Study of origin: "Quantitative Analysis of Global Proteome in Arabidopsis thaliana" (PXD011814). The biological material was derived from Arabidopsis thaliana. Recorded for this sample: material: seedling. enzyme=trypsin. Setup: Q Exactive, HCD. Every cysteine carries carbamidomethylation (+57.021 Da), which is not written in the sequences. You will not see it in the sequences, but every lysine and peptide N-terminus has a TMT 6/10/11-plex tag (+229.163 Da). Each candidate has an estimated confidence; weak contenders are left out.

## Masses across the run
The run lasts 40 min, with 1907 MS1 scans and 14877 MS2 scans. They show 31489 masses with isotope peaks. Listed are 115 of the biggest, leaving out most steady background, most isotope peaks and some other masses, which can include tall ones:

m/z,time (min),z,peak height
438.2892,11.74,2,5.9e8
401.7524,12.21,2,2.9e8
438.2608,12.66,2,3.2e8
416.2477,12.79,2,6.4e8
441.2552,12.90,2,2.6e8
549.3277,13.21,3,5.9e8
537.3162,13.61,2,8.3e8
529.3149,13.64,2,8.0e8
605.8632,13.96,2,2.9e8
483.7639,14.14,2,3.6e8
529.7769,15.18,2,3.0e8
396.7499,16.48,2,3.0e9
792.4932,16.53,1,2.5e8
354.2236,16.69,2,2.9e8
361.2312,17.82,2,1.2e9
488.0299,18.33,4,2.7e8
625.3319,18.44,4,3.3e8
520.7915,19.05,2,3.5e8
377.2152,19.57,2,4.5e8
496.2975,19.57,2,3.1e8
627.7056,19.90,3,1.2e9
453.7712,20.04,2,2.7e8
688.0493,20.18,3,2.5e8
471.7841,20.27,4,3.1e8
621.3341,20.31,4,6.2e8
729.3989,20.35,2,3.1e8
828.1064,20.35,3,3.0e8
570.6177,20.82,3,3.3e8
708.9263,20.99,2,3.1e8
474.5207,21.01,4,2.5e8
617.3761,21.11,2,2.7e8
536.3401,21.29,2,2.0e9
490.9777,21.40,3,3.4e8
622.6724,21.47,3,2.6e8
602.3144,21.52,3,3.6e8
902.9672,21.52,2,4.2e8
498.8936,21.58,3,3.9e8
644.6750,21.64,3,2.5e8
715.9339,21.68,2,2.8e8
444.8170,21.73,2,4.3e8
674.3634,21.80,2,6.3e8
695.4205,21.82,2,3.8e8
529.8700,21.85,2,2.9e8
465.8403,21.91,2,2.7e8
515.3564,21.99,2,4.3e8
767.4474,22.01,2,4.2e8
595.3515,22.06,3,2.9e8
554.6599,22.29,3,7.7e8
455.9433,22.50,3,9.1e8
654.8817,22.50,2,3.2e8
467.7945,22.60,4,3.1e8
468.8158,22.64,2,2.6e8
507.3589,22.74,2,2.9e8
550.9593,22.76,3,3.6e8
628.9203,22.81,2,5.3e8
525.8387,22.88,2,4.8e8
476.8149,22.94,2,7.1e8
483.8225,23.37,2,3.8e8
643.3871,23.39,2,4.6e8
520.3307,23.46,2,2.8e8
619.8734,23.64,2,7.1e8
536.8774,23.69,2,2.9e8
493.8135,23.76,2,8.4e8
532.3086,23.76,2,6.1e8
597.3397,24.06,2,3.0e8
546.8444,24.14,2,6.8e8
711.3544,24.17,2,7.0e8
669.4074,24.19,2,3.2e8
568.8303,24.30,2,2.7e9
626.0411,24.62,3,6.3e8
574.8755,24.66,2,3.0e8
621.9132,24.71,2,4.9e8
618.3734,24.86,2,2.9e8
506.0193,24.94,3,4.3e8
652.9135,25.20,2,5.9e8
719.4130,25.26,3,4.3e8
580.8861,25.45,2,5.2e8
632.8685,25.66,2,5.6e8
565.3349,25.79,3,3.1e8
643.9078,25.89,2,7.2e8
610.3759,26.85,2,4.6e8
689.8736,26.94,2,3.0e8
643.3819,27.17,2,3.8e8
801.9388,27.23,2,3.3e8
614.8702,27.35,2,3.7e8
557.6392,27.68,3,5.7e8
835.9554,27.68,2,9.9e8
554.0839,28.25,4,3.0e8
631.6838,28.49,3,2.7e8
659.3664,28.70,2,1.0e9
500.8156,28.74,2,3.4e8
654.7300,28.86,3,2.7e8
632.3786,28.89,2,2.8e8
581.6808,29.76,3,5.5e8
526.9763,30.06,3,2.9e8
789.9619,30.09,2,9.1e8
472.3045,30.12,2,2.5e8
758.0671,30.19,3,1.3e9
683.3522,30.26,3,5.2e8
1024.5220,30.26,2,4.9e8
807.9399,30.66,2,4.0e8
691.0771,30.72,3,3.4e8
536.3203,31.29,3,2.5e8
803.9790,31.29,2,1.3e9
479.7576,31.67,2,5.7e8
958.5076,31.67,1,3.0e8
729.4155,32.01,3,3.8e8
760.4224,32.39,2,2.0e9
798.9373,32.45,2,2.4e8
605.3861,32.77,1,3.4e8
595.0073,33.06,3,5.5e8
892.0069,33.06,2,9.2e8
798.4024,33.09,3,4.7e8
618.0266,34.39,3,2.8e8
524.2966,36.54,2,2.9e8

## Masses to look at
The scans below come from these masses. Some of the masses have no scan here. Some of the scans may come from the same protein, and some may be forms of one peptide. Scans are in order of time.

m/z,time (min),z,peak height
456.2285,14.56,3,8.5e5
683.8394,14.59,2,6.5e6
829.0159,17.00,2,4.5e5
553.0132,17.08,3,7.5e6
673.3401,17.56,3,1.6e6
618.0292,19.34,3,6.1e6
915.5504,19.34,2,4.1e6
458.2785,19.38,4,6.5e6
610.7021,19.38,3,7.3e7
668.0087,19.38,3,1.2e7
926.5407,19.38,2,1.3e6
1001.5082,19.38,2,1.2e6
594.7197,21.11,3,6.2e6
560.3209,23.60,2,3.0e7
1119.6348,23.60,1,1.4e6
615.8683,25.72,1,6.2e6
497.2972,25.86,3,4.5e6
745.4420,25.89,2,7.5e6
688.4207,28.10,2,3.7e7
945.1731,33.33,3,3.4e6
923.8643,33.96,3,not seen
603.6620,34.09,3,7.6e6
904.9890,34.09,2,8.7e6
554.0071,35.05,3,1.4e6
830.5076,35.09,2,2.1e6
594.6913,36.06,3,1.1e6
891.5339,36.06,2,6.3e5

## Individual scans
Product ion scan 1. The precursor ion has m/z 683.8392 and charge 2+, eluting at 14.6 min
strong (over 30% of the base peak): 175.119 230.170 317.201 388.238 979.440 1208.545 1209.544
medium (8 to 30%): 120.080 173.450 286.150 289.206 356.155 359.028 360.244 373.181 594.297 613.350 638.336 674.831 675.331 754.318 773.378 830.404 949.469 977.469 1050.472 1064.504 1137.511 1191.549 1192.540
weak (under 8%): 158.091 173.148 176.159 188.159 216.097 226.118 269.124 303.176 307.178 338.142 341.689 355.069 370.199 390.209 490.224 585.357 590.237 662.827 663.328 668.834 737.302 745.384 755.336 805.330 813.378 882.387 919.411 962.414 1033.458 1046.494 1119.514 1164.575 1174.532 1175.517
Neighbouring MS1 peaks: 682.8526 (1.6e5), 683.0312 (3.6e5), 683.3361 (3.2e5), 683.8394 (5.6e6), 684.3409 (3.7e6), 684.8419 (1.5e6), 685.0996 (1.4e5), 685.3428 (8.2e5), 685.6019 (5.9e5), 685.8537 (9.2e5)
Candidates:
1. SAPQCGFSQR, probability 0.99
Protein: Bifunctional monothiol glutaredoxin-S16, chloroplastic (GRXS16, Q8H7F6)
Annotated peaks: 120.08: Imm-F, 158.09: y1-NH3, 175.12: y1, 216.10: SQ internal, 226.12: PQ internal, 230.17: cleaved tag, 286.15: y2-NH3, 289.21: a1, 303.18: y2, 317.20: b1, 360.24: a2, 373.18: y3-NH3, 388.24: b2, 390.21: y3, 490.22: y8^2, 585.36: a4, 590.24: PQCGF internal, 594.30: y5, 613.35: b4, 674.83: precursor-H2O^2, 675.33: precursor-NH3^2, 737.30: y6-NH3, 745.38: a5, 773.38: b5, 813.38: b6-NH3, 830.40: b6, 882.39: y7, 949.47: a7, 962.41: y8-NH3, 977.47: b7, 979.44: y8, 1033.46: y9-NH3, 1046.49: b8-H2O, 1050.47: y9, 1064.50: b8

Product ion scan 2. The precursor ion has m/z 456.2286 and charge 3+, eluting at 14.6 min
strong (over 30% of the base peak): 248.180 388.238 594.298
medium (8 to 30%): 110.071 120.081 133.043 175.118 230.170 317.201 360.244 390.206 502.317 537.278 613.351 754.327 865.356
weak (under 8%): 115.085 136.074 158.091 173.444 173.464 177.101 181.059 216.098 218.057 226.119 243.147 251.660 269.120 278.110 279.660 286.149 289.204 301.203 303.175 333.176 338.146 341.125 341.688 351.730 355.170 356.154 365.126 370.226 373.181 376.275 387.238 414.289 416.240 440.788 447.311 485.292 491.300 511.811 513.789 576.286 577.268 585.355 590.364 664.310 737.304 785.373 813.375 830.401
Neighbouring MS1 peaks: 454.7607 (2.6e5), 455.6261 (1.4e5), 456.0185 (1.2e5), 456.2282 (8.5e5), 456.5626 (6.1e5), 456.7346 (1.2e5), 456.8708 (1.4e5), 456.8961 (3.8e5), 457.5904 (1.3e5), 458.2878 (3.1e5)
The same neutral mass as scan 1, at another charge and at about the same time. The peaks in common include scan 1's b1, b2, b4, b6, y1, y2, y3 and y5.
Candidates:
1. SAPQCGFSQR, probability 0.99
Protein: Bifunctional monothiol glutaredoxin-S16, chloroplastic (GRXS16, Q8H7F6)
Annotated peaks: 120.08: Imm-F, 133.04: Imm-C(cam), 158.09: y1-NH3, 175.12: y1, 216.10: SQ internal, 218.06: CG internal, 226.12: PQ internal, 230.17: cleaved tag, 286.15: y2-NH3, 289.20: a1, 303.18: y2, 317.20: b1, 360.24: a2, 365.13: CGF internal, 370.23: b2-H2O, 373.18: y3-NH3, 388.24: b2, 390.21: y3, 485.29: b3, 537.28: y4, 576.29: y5-H2O, 577.27: y5-NH3, 585.36: a4, 594.30: y5, 613.35: b4, 737.30: y6-NH3, 754.33: y6, 813.38: b6-NH3, 830.40: b6, 865.36: y7-NH3

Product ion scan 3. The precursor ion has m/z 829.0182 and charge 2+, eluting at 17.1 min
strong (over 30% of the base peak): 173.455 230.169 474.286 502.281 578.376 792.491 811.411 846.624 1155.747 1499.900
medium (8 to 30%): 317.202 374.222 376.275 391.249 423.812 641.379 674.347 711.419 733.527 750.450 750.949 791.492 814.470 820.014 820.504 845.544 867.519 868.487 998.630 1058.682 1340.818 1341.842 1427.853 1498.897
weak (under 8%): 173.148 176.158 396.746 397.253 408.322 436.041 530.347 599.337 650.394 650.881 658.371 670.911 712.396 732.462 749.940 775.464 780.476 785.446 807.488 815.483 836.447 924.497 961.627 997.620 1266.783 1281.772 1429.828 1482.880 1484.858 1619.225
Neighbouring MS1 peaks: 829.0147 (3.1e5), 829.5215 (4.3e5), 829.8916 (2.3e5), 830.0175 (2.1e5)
Candidates:
1. SGQPPDLKK, probability 0.99
Protein: Probable small nuclear ribonucleoprotein G (At2g23930, O82221)
Annotated peaks: 230.17: cleaved tag, 317.20: b1, 374.22: b2, 376.28: y1, 474.29: a3, 502.28: b3, 578.38: y6^2, 599.34: b4, 641.38: b8^2, 670.91: y8^2, 733.53: y2, 780.48: PPDLK internal, 811.41: b6, 820.01: precursor-H2O^2, 820.50: precursor-NH3^2, 846.62: y3, 924.50: b7, 961.63: y4, 1058.68: y5, 1155.75: y6, 1266.78: y7-NH3, 1340.82: y8

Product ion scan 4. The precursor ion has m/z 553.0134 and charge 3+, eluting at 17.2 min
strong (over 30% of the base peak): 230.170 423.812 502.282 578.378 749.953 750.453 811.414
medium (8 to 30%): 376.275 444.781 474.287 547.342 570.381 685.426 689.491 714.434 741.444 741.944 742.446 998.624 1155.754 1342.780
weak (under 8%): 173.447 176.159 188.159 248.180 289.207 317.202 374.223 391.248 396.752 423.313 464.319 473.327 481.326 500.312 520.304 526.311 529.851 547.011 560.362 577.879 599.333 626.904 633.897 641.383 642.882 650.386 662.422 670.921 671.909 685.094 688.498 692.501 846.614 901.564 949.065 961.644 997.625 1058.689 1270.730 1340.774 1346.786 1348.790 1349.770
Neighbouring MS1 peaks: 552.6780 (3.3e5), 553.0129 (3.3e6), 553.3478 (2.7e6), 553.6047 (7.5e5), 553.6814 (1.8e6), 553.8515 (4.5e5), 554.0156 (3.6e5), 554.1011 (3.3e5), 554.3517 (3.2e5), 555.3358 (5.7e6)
The same neutral mass as scan 3, at another charge and at about the same time. The peaks in common include scan 3's b8^2, y1, y3, y4, y5, y6, y6^2 and y8^2.
Candidates:
1. SGQPPDLKK, probability 0.99
Protein: Probable small nuclear ribonucleoprotein G (At2g23930, O82221)
Annotated peaks: 230.17: cleaved tag, 289.21: a1, 317.20: b1, 374.22: b2, 376.28: y1, 423.81: y3^2, 474.29: a3, 481.33: y4^2, 502.28: b3, 529.85: y5^2, 547.01: precursor-H2O^3, 547.34: precursor-NH3^3, 578.38: y6^2, 599.33: b4, 633.90: y7-NH3^2, 641.38: b8^2, 670.92: y8^2, 811.41: b6, 846.61: y3, 961.64: y4, 1058.69: y5, 1155.75: y6

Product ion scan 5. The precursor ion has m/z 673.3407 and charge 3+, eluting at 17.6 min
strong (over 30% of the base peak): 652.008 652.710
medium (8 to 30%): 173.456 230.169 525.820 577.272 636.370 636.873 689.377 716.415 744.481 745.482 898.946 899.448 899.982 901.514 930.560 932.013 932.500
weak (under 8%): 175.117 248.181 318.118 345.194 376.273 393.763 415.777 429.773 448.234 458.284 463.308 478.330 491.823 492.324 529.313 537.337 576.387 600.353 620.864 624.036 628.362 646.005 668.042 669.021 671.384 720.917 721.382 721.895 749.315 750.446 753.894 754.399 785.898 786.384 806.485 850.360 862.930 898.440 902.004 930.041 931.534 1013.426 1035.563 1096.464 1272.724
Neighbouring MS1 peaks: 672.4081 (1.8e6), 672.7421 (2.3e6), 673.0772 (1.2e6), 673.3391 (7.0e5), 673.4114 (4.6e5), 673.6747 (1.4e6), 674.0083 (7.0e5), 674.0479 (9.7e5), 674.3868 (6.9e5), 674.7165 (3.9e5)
Candidates:
1. AKAEM(+15.99)YTGDEICR, probability 0.90
Protein: hypothetical protein (AT9943_LOCUS759, A0A5S9TFP6)
Annotated peaks: 175.12: y1, 230.17: cleaved tag, 318.12: y2-NH3, 429.77: b4^2, 448.23: y3, 577.27: y4, 652.01: precursor-CH4SO^3, 721.38: b9^2, 749.32: y6, 785.90: b10^2, 850.36: y7, 1013.43: y8, 1096.46: y9-CH4SO

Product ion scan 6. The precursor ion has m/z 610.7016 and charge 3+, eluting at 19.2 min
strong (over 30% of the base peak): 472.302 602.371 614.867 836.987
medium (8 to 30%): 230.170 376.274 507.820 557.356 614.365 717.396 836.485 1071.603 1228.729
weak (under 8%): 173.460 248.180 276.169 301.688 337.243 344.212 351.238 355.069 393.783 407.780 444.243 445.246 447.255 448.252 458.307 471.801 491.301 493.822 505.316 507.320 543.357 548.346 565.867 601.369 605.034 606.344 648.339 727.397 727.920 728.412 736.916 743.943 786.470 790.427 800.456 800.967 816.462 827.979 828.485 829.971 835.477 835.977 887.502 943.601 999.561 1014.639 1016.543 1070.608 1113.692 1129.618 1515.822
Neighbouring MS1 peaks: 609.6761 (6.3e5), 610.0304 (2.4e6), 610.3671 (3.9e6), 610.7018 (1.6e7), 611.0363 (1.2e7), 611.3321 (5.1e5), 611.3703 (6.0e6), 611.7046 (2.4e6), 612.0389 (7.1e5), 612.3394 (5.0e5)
Candidates:
1. NKIEAVDPEK, probability 0.99
Protein: MLP-like protein 43 (MLP43, Q9SSK5)
Annotated peaks: 230.17: cleaved tag, 301.69: y3^2, 344.21: b1, 351.24: b2^2, 376.27: y1, 407.78: b3^2, 472.30: b4^2, 505.32: y2, 507.82: b5^2, 548.35: b6-H2O^2, 557.36: b6^2, 602.37: y3, 614.87: b7^2, 717.40: y4, 727.92: b9^2, 743.94: y9^2, 816.46: y5, 887.50: y6, 943.60: b4, 1014.64: b5, 1016.54: y7, 1113.69: b6, 1129.62: y8, 1228.73: b7

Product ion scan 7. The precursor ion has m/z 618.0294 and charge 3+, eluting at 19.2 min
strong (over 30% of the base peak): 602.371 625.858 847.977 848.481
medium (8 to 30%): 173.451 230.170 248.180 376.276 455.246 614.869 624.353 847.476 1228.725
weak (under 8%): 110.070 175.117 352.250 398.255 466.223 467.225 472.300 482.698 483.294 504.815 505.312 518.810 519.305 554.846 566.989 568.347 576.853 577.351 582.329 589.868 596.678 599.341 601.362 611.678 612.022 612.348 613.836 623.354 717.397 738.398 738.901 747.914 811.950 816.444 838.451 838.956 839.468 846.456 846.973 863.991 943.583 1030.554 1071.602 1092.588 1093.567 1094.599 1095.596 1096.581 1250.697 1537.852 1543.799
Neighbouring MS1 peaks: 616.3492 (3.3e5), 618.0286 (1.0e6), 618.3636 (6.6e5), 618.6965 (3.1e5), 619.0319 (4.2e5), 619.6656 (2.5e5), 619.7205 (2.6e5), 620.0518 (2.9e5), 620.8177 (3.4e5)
Candidates: unidentified

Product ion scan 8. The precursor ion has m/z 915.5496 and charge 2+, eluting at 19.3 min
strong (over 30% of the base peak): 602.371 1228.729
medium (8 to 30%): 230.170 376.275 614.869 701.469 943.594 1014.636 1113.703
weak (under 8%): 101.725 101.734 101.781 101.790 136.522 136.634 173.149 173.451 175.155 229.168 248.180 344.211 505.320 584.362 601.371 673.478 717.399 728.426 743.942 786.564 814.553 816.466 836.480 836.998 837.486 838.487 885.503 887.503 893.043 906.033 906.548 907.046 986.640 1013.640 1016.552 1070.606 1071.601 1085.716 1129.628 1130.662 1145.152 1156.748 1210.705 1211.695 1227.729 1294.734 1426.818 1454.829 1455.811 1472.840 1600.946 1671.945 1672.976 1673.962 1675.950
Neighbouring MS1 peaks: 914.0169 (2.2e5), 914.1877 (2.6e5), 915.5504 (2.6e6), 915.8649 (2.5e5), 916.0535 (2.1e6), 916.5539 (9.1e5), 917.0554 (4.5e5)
Same neutral mass as scan 6, in a different charge state and at about the same time. Shared peaks include scan 6's y2, y3, y4, y5, y6, y7, y8 and y9^2.
Candidates:
1. NKIEAVDPEK, probability 0.99
Protein: MLP-like protein 43 (MLP43, Q9SSK5)
Annotated peaks: 230.17: cleaved tag, 344.21: b1, 376.28: y1, 505.32: y2, 584.36: y3-H2O, 602.37: y3, 614.87: b7^2, 673.48: a2, 701.47: b2, 717.40: y4, 743.94: y9^2, 786.56: a3, 814.55: b3, 816.47: y5, 887.50: y6, 906.55: precursor-H2O^2, 907.05: precursor-NH3^2, 943.59: b4, 986.64: a5, 1014.64: b5, 1016.55: y7, 1113.70: b6, 1129.63: y8, 1210.71: b7-H2O, 1211.70: b7-NH3, 1228.73: b7, 1454.83: b9

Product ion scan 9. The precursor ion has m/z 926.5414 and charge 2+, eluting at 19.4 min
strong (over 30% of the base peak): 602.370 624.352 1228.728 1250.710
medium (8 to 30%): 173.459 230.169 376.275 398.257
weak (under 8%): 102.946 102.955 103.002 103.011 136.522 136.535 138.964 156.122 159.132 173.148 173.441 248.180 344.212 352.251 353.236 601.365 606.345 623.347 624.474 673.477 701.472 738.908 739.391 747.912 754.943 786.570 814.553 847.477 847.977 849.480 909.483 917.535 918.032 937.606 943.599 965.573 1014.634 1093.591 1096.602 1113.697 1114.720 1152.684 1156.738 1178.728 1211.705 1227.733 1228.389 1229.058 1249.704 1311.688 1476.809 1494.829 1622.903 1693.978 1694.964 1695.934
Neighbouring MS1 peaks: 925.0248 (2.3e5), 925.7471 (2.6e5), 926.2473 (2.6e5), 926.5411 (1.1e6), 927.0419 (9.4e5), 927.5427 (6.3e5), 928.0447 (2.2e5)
Compared with scan 8, this peptide measures about 21.98 Da heavier. Recurring here: scan 8's b1, b2, b3, b4, b5, b6, b7 and y1. Shifted by that mass, divided by the ion's charge: that scan's b9 to 1476.81, y3 to 624.35, y6 to 909.48, y9^2 to 754.94.
Candidates:
1. NKIEAVDPEK + a sodium ion in place of a proton (+21.982 Da) (site open), probability 0.90
Protein: MLP-like protein 43 (MLP43, Q9SSK5)
Annotated peaks: 230.17: cleaved tag, 344.21: b1, 376.28: y1, 606.35: y3-H2O, 624.35: y3, 673.48: a2, 701.47: b2, 738.91: b9^2, 754.94: y9^2, 786.57: a3, 814.55: b3, 909.48: y6, 917.54: precursor-H2O^2, 918.03: precursor-NH3^2, 943.60: b4, 1014.63: b5, 1113.70: b6, 1211.71: b7-NH3, 1228.73: b7, 1476.81: b9

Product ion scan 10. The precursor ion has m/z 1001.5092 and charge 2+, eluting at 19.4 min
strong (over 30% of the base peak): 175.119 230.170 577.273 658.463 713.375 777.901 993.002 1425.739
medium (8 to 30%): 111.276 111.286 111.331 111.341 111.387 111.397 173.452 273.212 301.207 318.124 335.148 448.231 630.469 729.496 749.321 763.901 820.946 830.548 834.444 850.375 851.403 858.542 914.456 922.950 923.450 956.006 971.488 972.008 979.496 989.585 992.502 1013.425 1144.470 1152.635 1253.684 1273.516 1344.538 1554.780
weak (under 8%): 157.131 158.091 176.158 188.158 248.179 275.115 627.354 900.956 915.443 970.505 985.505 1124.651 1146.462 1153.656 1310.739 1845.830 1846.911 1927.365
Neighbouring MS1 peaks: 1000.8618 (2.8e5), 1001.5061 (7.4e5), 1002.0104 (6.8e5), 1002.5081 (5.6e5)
Relative to scan 5, this peptide measures about 16.00 Da lighter. Shared peaks include that scan's y1, y3, y4, y6, y7 and y8. Shifted by that mass, divided by the ion's charge: that scan's b9^2 to 713.38, b10^2 to 777.90.
Candidates:
1. AKAEMYTGDEICR, probability 0.99
Protein: hypothetical protein (AT9943_LOCUS759, A0A5S9TFP6)
Annotated peaks: 158.09: y1-NH3, 175.12: y1, 230.17: cleaved tag, 273.21: a1, 301.21: b1, 318.12: y2-NH3, 335.15: y2, 448.23: y3, 577.27: y4, 627.35: b7^2, 630.47: a2, 658.46: b2, 713.38: b9^2, 729.50: b3, 749.32: y6, 777.90: b10^2, 830.55: a4, 834.44: b11^2, 850.38: y7, 851.40: y12^2, 858.54: b4, 914.46: b12^2, 989.59: b5, 992.50: precursor-H2O^2, 993.00: precursor-NH3^2, 1013.43: y8, 1124.65: a6, 1144.47: y9, 1152.64: b6, 1253.68: b7, 1273.52: y10, 1344.54: y11, 1425.74: b9, 1554.78: b10

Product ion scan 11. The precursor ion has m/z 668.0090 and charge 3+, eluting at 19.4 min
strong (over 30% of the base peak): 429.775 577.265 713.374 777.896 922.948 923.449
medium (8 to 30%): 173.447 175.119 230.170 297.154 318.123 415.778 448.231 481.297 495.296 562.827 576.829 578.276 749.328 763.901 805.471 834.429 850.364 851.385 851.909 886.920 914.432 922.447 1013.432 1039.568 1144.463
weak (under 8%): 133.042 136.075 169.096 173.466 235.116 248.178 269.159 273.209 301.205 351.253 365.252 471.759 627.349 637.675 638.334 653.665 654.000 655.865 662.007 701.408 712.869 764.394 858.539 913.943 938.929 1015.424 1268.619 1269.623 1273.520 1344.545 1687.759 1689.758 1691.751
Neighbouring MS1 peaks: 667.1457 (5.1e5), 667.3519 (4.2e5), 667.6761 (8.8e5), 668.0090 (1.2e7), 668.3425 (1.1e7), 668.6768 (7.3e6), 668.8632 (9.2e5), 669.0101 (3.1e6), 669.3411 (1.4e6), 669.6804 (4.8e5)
The same neutral mass as scan 10, in a different charge state and at about the same time. Shared peaks include that scan's y3, y4, y6, y7, y8, y9, y10 and y11.
Candidates:
1. AKAEMYTGDEICR, probability 0.99
Protein: hypothetical protein (AT9943_LOCUS759, A0A5S9TFP6)
Annotated peaks: 133.04: Imm-C(cam), 136.08: Imm-Y, 175.12: y1, 230.17: cleaved tag, 273.21: a1, 301.21: b1, 318.12: y2-NH3, 365.25: b3^2, 429.78: b4^2, 448.23: y3, 495.30: b5^2, 576.83: b6^2, 577.27: y4, 627.35: b7^2, 655.87: b8^2, 662.01: precursor-H2O^3, 713.37: b9^2, 749.33: y6, 777.90: b10^2, 834.43: b11^2, 850.36: y7, 858.54: b4, 1013.43: y8, 1144.46: y9, 1273.52: y10, 1344.55: y11

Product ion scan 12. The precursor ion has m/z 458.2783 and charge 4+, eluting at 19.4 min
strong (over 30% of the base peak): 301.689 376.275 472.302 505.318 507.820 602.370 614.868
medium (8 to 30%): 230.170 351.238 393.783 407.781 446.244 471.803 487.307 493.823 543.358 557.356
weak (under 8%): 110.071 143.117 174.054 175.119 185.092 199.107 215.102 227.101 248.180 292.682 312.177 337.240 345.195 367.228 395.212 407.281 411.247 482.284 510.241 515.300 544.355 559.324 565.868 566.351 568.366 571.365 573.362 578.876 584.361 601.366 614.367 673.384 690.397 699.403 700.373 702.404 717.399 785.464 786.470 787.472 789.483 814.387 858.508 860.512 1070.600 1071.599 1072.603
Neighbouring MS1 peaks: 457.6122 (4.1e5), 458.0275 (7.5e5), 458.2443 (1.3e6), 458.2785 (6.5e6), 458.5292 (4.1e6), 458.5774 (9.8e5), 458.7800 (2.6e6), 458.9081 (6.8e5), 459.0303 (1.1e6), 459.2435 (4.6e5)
The same neutral mass as scan 8, at another charge and at about the same time. Shared peaks include that scan's b7^2, y1, y2, y3 and y4.
Candidates:
1. NKIEAVDPEK, probability 0.99
Protein: MLP-like protein 43 (MLP43, Q9SSK5)
Annotated peaks: 199.11: PE-CO internal, 215.10: VD internal, 227.10: PE internal, 230.17: cleaved tag, 292.68: y3-H2O^2, 301.69: y3^2, 351.24: b2^2, 376.28: y1, 407.78: b3^2, 472.30: b4^2, 487.31: y2-H2O, 505.32: y2, 507.82: b5^2, 557.36: b6^2, 584.36: y3-H2O, 602.37: y3, 614.87: b7^2, 700.37: y4-NH3, 717.40: y4

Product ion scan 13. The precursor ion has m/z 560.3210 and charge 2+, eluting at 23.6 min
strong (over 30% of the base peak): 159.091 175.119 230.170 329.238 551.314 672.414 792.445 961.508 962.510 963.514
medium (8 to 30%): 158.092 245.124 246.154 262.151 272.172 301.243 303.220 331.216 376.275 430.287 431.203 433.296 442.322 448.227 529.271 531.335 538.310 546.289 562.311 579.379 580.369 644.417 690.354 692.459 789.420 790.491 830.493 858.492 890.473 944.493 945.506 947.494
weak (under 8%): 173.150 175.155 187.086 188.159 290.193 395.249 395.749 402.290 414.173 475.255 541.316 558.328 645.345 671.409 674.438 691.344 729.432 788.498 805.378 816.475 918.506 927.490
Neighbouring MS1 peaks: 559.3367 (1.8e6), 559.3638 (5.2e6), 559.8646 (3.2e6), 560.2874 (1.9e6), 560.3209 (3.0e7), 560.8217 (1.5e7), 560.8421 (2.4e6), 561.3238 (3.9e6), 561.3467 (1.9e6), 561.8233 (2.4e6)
Candidates:
1. TVEIWSR, probability 0.85
2. none of these, probability 0.15
Protein: Protein transport protein SEC31 homolog B (SEC31B, Q8L611)
Annotated peaks: 158.09: y1-NH3, 159.09: Imm-W, 175.12: y1, 230.17: cleaved tag, 245.12: y2-NH3, 262.15: y2, 303.22: a1, 331.22: b1, 402.29: a2, 430.29: b2, 431.20: y3-NH3, 448.23: y3, 531.34: a3, 541.32: b3-H2O, 551.31: precursor-H2O^2, 644.42: a4, 672.41: b4, 690.35: y5, 789.42: y6, 830.49: a5, 858.49: b5, 945.51: b6

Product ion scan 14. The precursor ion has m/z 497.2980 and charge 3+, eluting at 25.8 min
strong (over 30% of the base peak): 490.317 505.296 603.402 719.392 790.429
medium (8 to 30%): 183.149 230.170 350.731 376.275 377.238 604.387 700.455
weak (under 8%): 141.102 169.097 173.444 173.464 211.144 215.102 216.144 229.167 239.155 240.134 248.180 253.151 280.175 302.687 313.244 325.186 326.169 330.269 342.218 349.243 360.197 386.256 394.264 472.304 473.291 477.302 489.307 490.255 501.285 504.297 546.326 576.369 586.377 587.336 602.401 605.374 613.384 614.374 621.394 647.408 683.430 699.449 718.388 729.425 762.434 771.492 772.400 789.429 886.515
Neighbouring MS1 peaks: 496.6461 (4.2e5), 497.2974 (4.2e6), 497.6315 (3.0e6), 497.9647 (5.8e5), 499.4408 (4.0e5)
Candidates:
1. FQVDAPLNK, probability 0.99
Protein: 12-oxophytodienoate reductase 1 (OPR1, Q8LAH7)
Annotated peaks: 141.10: AP-CO internal, 169.10: AP internal, 183.15: PL-CO internal, 211.14: PL internal, 215.10: VD internal, 230.17: cleaved tag, 325.19: PLN internal, 342.22: y4-NH3^2, 349.24: a1, 350.73: y4^2, 376.28: y1, 377.24: b1, 472.30: y2-H2O, 473.29: y2-NH3, 477.30: a2, 490.32: y2, 505.30: b2, 576.37: a3, 586.38: y3-NH3, 587.34: b3-NH3, 603.40: y3, 683.43: y4-NH3, 700.46: y4, 719.39: b4, 762.43: a5, 771.49: y5, 790.43: b5, 886.52: y6

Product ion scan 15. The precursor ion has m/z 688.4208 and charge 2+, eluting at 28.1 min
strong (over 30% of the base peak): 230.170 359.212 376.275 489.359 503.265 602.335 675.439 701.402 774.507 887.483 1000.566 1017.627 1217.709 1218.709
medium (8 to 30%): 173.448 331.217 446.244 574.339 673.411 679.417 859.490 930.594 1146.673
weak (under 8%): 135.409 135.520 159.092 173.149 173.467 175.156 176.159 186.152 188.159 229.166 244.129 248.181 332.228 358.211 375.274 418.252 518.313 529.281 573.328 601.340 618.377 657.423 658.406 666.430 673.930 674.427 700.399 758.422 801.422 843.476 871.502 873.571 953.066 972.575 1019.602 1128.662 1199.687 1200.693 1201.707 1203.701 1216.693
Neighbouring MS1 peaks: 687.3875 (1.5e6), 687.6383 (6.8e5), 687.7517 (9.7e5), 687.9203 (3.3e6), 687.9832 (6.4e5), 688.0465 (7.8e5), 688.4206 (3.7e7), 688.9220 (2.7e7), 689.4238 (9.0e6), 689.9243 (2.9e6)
Candidates:
1. ESGVVWLK, probability 0.99
Protein: hypothetical protein (AT9943_LOCUS759, A0A5S9TFP6)
Annotated peaks: 159.09: Imm-W, 230.17: cleaved tag, 244.13: SGV internal, 331.22: a1, 359.21: b1, 376.28: y1, 418.25: a2, 446.24: b2, 489.36: y2, 503.27: b3, 574.34: a4, 602.34: b4, 657.42: y3-H2O, 658.41: y3-NH3, 673.41: a5, 675.44: y3, 679.42: precursor-H2O^2, 701.40: b5, 774.51: y4, 859.49: a6, 873.57: y5, 887.48: b6, 930.59: y6, 972.58: a7, 1000.57: b7, 1017.63: y7

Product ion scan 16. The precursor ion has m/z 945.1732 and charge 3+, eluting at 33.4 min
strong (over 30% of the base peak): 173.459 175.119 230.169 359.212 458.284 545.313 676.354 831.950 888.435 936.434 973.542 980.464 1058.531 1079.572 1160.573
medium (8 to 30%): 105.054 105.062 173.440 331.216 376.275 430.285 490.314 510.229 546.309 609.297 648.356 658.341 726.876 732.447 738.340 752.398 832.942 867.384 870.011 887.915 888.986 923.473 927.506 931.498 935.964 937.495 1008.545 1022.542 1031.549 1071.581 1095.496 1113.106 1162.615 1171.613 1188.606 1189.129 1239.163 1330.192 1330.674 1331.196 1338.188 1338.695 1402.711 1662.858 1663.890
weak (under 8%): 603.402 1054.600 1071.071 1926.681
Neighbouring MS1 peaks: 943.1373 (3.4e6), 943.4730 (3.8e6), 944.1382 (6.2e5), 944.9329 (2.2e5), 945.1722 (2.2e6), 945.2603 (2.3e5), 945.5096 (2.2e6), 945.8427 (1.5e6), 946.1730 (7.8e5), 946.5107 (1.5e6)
Candidates:
1. EVSMPN(+0.98)GLLPLKDIEEVGYDR, probability 0.98
Protein: a variant or close relative of hypothetical protein (AT9943_LOCUS759, A0A5S9TFP6)
Annotated peaks: 175.12: y1, 230.17: cleaved tag, 331.22: a1, 359.21: b1, 430.29: a2, 458.28: b2, 510.23: y4, 545.31: b3, 609.30: y5, 648.36: a4, 658.34: b4-H2O, 676.35: b4, 726.88: y10^2, 738.34: y6, 831.95: y12^2, 867.38: y7, 870.01: b12^2, 888.44: b6, 973.54: y15^2, 980.46: y8, 1022.54: y16-NH3^2, 1058.53: b8, 1071.07: y17-NH3^2, 1071.58: y17-NH3^2 M+1, 1079.57: y17^2, 1095.50: y9, 1113.11: b16^2, 1171.61: b9, 1188.61: y19^2, 1330.19: b20^2, 1662.86: y12

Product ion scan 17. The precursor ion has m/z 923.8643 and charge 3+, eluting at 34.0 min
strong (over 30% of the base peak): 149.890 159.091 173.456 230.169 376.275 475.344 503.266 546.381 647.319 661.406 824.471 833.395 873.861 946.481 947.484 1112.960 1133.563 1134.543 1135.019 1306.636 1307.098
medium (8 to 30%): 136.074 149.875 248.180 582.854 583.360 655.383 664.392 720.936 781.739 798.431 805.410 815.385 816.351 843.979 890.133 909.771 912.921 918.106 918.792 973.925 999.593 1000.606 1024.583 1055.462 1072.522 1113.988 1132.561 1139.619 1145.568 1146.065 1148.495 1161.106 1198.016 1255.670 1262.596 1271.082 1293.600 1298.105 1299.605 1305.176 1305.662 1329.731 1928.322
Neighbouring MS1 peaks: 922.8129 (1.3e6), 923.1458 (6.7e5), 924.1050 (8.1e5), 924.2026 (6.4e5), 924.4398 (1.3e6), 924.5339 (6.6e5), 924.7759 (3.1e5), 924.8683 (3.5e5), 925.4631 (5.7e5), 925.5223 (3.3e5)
Candidates: no peptide assigned

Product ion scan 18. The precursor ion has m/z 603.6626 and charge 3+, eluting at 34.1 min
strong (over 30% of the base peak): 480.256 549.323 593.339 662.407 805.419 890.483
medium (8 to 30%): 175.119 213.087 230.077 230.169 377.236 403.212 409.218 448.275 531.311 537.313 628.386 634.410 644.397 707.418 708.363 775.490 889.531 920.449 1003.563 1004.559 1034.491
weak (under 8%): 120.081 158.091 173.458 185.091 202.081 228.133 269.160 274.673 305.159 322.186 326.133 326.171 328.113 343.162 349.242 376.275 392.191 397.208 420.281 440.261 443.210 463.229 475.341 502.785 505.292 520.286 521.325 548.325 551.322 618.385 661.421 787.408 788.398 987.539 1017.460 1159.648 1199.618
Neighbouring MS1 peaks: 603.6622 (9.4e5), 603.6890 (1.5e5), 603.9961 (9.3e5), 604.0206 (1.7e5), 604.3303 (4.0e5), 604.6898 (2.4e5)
Candidates:
1. FATILNDPDLASFR, probability 0.99
Protein: Protein LOW PSII ACCUMULATION 1, chloroplastic (LPA1, Q9SRY4)
Annotated peaks: 120.08: Imm-F, 158.09: y1-NH3, 175.12: y1, 185.09: DP-CO internal, 202.08: ND-CO internal, 213.09: DP internal, 228.13: LN internal, 230.08: ND internal, 230.17: cleaved tag, 305.16: y2-NH3, 322.19: y2, 326.17: PDL internal, 328.11: DPD internal, 343.16: LND internal, 349.24: a1, 377.24: b1, 392.19: y3-NH3, 397.21: PDLA internal, 403.21: y7^2, 409.22: y3, 420.28: a2, 448.28: b2, 463.23: y4-NH3, 480.26: y4, 521.33: a3, 531.31: b3-H2O, 549.32: b3, 593.34: y5, 634.41: a4, 644.40: b4-H2O, 662.41: b4, 708.36: y6, 775.49: b5, 787.41: y7-H2O, 788.40: y7-NH3, 805.42: y7, 889.53: b6, 920.45: y8, 987.54: b7-NH3, 1004.56: b7, 1017.46: y9-NH3, 1034.49: y9, 1199.62: b9-NH3
Further peaks fit a co-eluting peptide: VLGEFDLVGIPPAPR (3+), giving 440.26: y4, 537.31: y5, 628.39: b4, 707.42: y7, 890.48: b6, 1003.56: b7, 1159.65: b9

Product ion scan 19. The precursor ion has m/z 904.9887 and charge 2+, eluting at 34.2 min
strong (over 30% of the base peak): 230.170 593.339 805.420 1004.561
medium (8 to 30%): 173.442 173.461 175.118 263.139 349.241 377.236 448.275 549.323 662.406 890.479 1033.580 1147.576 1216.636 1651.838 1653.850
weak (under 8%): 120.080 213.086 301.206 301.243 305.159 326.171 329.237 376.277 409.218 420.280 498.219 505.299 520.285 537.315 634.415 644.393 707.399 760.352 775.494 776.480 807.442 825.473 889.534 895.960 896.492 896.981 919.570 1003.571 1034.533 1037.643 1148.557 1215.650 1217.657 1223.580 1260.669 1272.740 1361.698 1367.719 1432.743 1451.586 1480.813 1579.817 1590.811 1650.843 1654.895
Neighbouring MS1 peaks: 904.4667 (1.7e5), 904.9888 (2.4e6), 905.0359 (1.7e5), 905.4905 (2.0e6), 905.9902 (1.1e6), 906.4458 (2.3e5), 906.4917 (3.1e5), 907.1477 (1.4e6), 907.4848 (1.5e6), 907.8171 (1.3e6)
Same neutral mass as scan 18, in a different charge state and at about the same time. Shared peaks include that scan's b4, b5, b6, b7, y1, y3, y5 and y7.
Candidates:
1. FATILNDPDLASFR, probability 0.99
Protein: Protein LOW PSII ACCUMULATION 1, chloroplastic (LPA1, Q9SRY4)
Annotated peaks: 120.08: Imm-F, 175.12: y1, 213.09: DP internal, 230.17: cleaved tag, 305.16: y2-NH3, 326.17: PDL internal, 349.24: a1, 377.24: b1, 409.22: y3, 420.28: a2, 448.28: b2, 549.32: b3, 593.34: y5, 634.42: a4, 644.39: b4-H2O, 662.41: b4, 775.49: b5, 805.42: y7, 889.53: b6, 1004.56: b7, 1147.58: y10, 1216.64: b9, 1260.67: y11, 1361.70: y12, 1432.74: y13
Further peaks fit a co-eluting peptide: VLGEFDLVGIPPAPR (2+), giving 537.32: y5, 890.48: b6, 919.57: y9, 1003.57: b7, 1272.74: b10, 1480.81: y14

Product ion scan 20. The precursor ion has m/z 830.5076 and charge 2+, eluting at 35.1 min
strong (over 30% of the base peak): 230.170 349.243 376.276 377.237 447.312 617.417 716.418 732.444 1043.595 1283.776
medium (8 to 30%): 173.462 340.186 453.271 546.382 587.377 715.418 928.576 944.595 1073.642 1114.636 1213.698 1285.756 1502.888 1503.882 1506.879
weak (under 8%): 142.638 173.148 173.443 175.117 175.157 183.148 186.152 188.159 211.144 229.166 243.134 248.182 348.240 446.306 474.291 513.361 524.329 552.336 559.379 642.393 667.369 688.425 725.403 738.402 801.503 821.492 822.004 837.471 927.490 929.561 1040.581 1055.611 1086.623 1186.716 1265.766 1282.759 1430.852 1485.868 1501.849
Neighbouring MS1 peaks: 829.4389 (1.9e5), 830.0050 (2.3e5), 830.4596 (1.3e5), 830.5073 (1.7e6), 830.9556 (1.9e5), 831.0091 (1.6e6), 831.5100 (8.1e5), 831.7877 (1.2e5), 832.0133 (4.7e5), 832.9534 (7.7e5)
Candidates:
1. FPLEIVDAVAK, probability 0.99
Protein: 12-oxophytodienoate reductase 1 (OPR1, Q8LAH7)
Annotated peaks: 183.15: PL-CO internal, 211.14: PL internal, 230.17: cleaved tag, 243.13: LE internal, 340.19: PLE internal, 349.24: a1, 376.28: y1, 377.24: b1, 447.31: y2, 453.27: PLEI internal, 474.29: b2, 546.38: y3, 552.34: PLEIV internal, 559.38: a3, 587.38: b3, 617.42: y4, 642.39: y10^2, 667.37: PLEIVD internal, 688.43: a4, 715.42: y5-NH3, 716.42: b4, 732.44: y5, 821.49: precursor-H2O^2, 822.00: precursor-NH3^2, 928.58: b6, 944.60: y7, 1043.60: b7, 1073.64: y8, 1114.64: b8, 1186.72: y9, 1213.70: b9, 1265.77: y10-H2O, 1283.78: y10

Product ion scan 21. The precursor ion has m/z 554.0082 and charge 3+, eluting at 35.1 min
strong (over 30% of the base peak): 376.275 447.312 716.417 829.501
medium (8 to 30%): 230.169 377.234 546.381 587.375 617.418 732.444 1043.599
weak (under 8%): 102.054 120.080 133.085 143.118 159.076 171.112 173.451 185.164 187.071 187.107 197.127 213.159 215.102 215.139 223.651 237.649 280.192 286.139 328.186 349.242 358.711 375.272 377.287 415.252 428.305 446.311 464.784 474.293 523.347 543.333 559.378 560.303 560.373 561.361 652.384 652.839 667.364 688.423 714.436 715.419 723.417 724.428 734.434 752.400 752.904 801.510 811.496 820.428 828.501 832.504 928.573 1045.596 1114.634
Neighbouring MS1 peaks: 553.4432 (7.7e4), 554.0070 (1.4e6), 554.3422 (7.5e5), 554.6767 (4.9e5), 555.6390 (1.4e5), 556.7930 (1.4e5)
The same neutral mass as scan 20, in a different charge state and at about the same time. Recurring here: scan 20's b6, b7, b8, y1, y2, y3, y4 and y5.
Candidates:
1. FPLEIVDAVAK, probability 0.99
Protein: 12-oxophytodienoate reductase 1 (OPR1, Q8LAH7)
Annotated peaks: 102.05: Imm-E, 120.08: Imm-F, 143.12: AV-CO internal, 159.08: DA-CO internal, 171.11: AV internal, 185.16: IV-CO internal, 187.07: DA internal, 187.11: VD-CO internal, 213.16: IV internal, 215.10: VD internal, 230.17: cleaved tag, 286.14: VDA internal, 328.19: IVD internal, 349.24: a1, 376.28: y1, 377.23: b1, 447.31: y2, 474.29: b2, 546.38: y3, 559.38: a3, 587.38: b3, 617.42: y4, 667.36: PLEIVD internal, 688.42: a4, 714.44: y5-H2O, 715.42: y5-NH3, 716.42: b4, 732.44: y5, 801.51: a5, 811.50: b5-H2O, 829.50: b5, 928.57: b6, 1043.60: b7, 1114.63: b8

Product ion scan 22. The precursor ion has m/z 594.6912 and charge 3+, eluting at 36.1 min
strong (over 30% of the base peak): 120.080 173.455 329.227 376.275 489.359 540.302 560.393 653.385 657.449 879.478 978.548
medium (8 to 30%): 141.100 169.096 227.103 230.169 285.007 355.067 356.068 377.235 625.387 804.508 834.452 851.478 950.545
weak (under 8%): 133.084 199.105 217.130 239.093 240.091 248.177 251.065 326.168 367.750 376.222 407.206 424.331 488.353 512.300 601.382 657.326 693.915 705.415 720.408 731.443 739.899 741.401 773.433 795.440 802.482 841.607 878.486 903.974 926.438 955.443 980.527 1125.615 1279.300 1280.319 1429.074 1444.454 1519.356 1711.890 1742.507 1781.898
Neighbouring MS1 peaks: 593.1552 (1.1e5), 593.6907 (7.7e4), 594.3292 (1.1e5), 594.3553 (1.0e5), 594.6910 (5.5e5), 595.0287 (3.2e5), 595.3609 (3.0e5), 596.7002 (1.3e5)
Candidates:
1. FYIPEVFPALK, probability 0.99
Protein: Probable galacturonosyltransferase 10 (GAUT10, Q9SKT6)
Annotated peaks: 120.08: Imm-F, 141.10: PA-CO internal, 169.10: PA internal, 199.11: PE-CO internal, 227.10: PE internal, 230.17: cleaved tag, 326.17: PEV internal, 329.23: y4^2, 376.28: y1, 377.24: b1, 489.36: y2, 540.30: b2, 560.39: y3, 625.39: a3, 653.39: b3, 657.45: y4, 804.51: y5, 879.48: b5, 978.55: b6, 1125.62: b7

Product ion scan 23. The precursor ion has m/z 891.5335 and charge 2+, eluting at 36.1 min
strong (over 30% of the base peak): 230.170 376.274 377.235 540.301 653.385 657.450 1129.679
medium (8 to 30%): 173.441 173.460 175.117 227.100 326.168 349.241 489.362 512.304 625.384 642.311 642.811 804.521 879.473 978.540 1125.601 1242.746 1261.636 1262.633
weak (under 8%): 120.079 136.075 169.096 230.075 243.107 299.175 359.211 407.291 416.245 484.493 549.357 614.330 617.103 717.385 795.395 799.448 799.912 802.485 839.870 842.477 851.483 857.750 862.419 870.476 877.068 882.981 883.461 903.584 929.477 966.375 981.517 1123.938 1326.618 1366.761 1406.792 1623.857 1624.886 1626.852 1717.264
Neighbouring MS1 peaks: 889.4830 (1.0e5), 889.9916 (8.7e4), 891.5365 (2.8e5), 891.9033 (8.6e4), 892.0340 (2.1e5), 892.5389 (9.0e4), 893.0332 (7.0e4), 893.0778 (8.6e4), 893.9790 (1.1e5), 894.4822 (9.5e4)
The same neutral mass as scan 22, at another charge and at about the same time. Shared peaks include scan 22's b3, b5, b6, b7, y1, y2, y4 and y5.
Candidates:
1. FYIPEVFPALK, probability 0.99
Protein: Probable galacturonosyltransferase 10 (GAUT10, Q9SKT6)
Annotated peaks: 120.08: Imm-F, 136.08: Imm-Y, 169.10: PA internal, 227.10: PE internal, 230.17: cleaved tag, 326.17: PEV internal, 349.24: a1, 376.27: y1, 377.24: b1, 489.36: y2, 512.30: a2, 540.30: b2, 625.38: a3, 653.39: b3, 657.45: y4, 804.52: y5, 851.48: a5, 879.47: b5, 903.58: y6, 978.54: b6, 1125.60: b7, 1129.68: y8, 1242.75: y9, 1406.79: b10

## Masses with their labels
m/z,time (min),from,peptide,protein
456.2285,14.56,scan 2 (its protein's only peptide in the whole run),SAPQCGFSQR,GRXS16 (rests on one peptide)
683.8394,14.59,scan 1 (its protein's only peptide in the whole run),SAPQCGFSQR,GRXS16 (rests on one peptide)
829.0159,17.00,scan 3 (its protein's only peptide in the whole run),SGQPPDLKK,At2g23930 (rests on one peptide)
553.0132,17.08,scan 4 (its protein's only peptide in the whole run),SGQPPDLKK,At2g23930 (rests on one peptide)
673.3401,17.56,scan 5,AKAEM(+15.99)YTGDEICR,hypothetical protein (A0A5S9TFP6)
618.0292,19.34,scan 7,unknown,-
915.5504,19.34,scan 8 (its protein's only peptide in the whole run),NKIEAVDPEK,MLP43 (rests on one peptide)
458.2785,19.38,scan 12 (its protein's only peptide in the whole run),NKIEAVDPEK,MLP43 (rests on one peptide)
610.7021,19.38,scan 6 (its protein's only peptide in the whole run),NKIEAVDPEK,MLP43 (rests on one peptide)
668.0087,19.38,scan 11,AKAEMYTGDEICR,hypothetical protein (A0A5S9TFP6)
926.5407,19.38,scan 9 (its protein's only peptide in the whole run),NKIEAVDPEK with a sodium ion in place of a proton (+21.982 Da); the site is not settled,MLP43 (rests on one peptide)
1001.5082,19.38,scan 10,AKAEMYTGDEICR,hypothetical protein (A0A5S9TFP6)
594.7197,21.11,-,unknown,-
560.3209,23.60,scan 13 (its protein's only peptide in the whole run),TVEIWSR,SEC31B (rests on one peptide)
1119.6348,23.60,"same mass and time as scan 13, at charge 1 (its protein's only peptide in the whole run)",TVEIWSR,SEC31B (rests on one peptide)
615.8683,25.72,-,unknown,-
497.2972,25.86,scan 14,FQVDAPLNK,OPR1
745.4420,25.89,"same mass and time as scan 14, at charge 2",FQVDAPLNK,OPR1
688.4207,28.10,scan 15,ESGVVWLK,hypothetical protein (A0A5S9TFP6)
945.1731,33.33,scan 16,EVSMPN(+0.98)GLLPLKDIEEVGYDR,a variant or close relative of hypothetical protein (A0A5S9TFP6)
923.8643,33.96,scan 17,unknown,-
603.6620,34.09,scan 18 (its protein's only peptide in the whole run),FATILNDPDLASFR,LPA1 (rests on one peptide)
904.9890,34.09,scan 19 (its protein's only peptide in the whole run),FATILNDPDLASFR,LPA1 (rests on one peptide)
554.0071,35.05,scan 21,FPLEIVDAVAK,OPR1
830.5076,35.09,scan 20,FPLEIVDAVAK,OPR1
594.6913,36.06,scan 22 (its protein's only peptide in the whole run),FYIPEVFPALK,GAUT10 (rests on one peptide)
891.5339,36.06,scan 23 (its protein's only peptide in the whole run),FYIPEVFPALK,GAUT10 (rests on one peptide)

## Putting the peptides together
- Scans 5, 10, 11, 15 and 16: 3 peptides of hypothetical protein (AT9943_LOCUS759, A0A5S9TFP6) or of its close relatives.
- Scans 14, 20 and 21: 2 peptides of 12-oxophytodienoate reductase 1 (OPR1, Q8LAH7). These scans cover residues 215-225 and 339-347 of its 372 residues.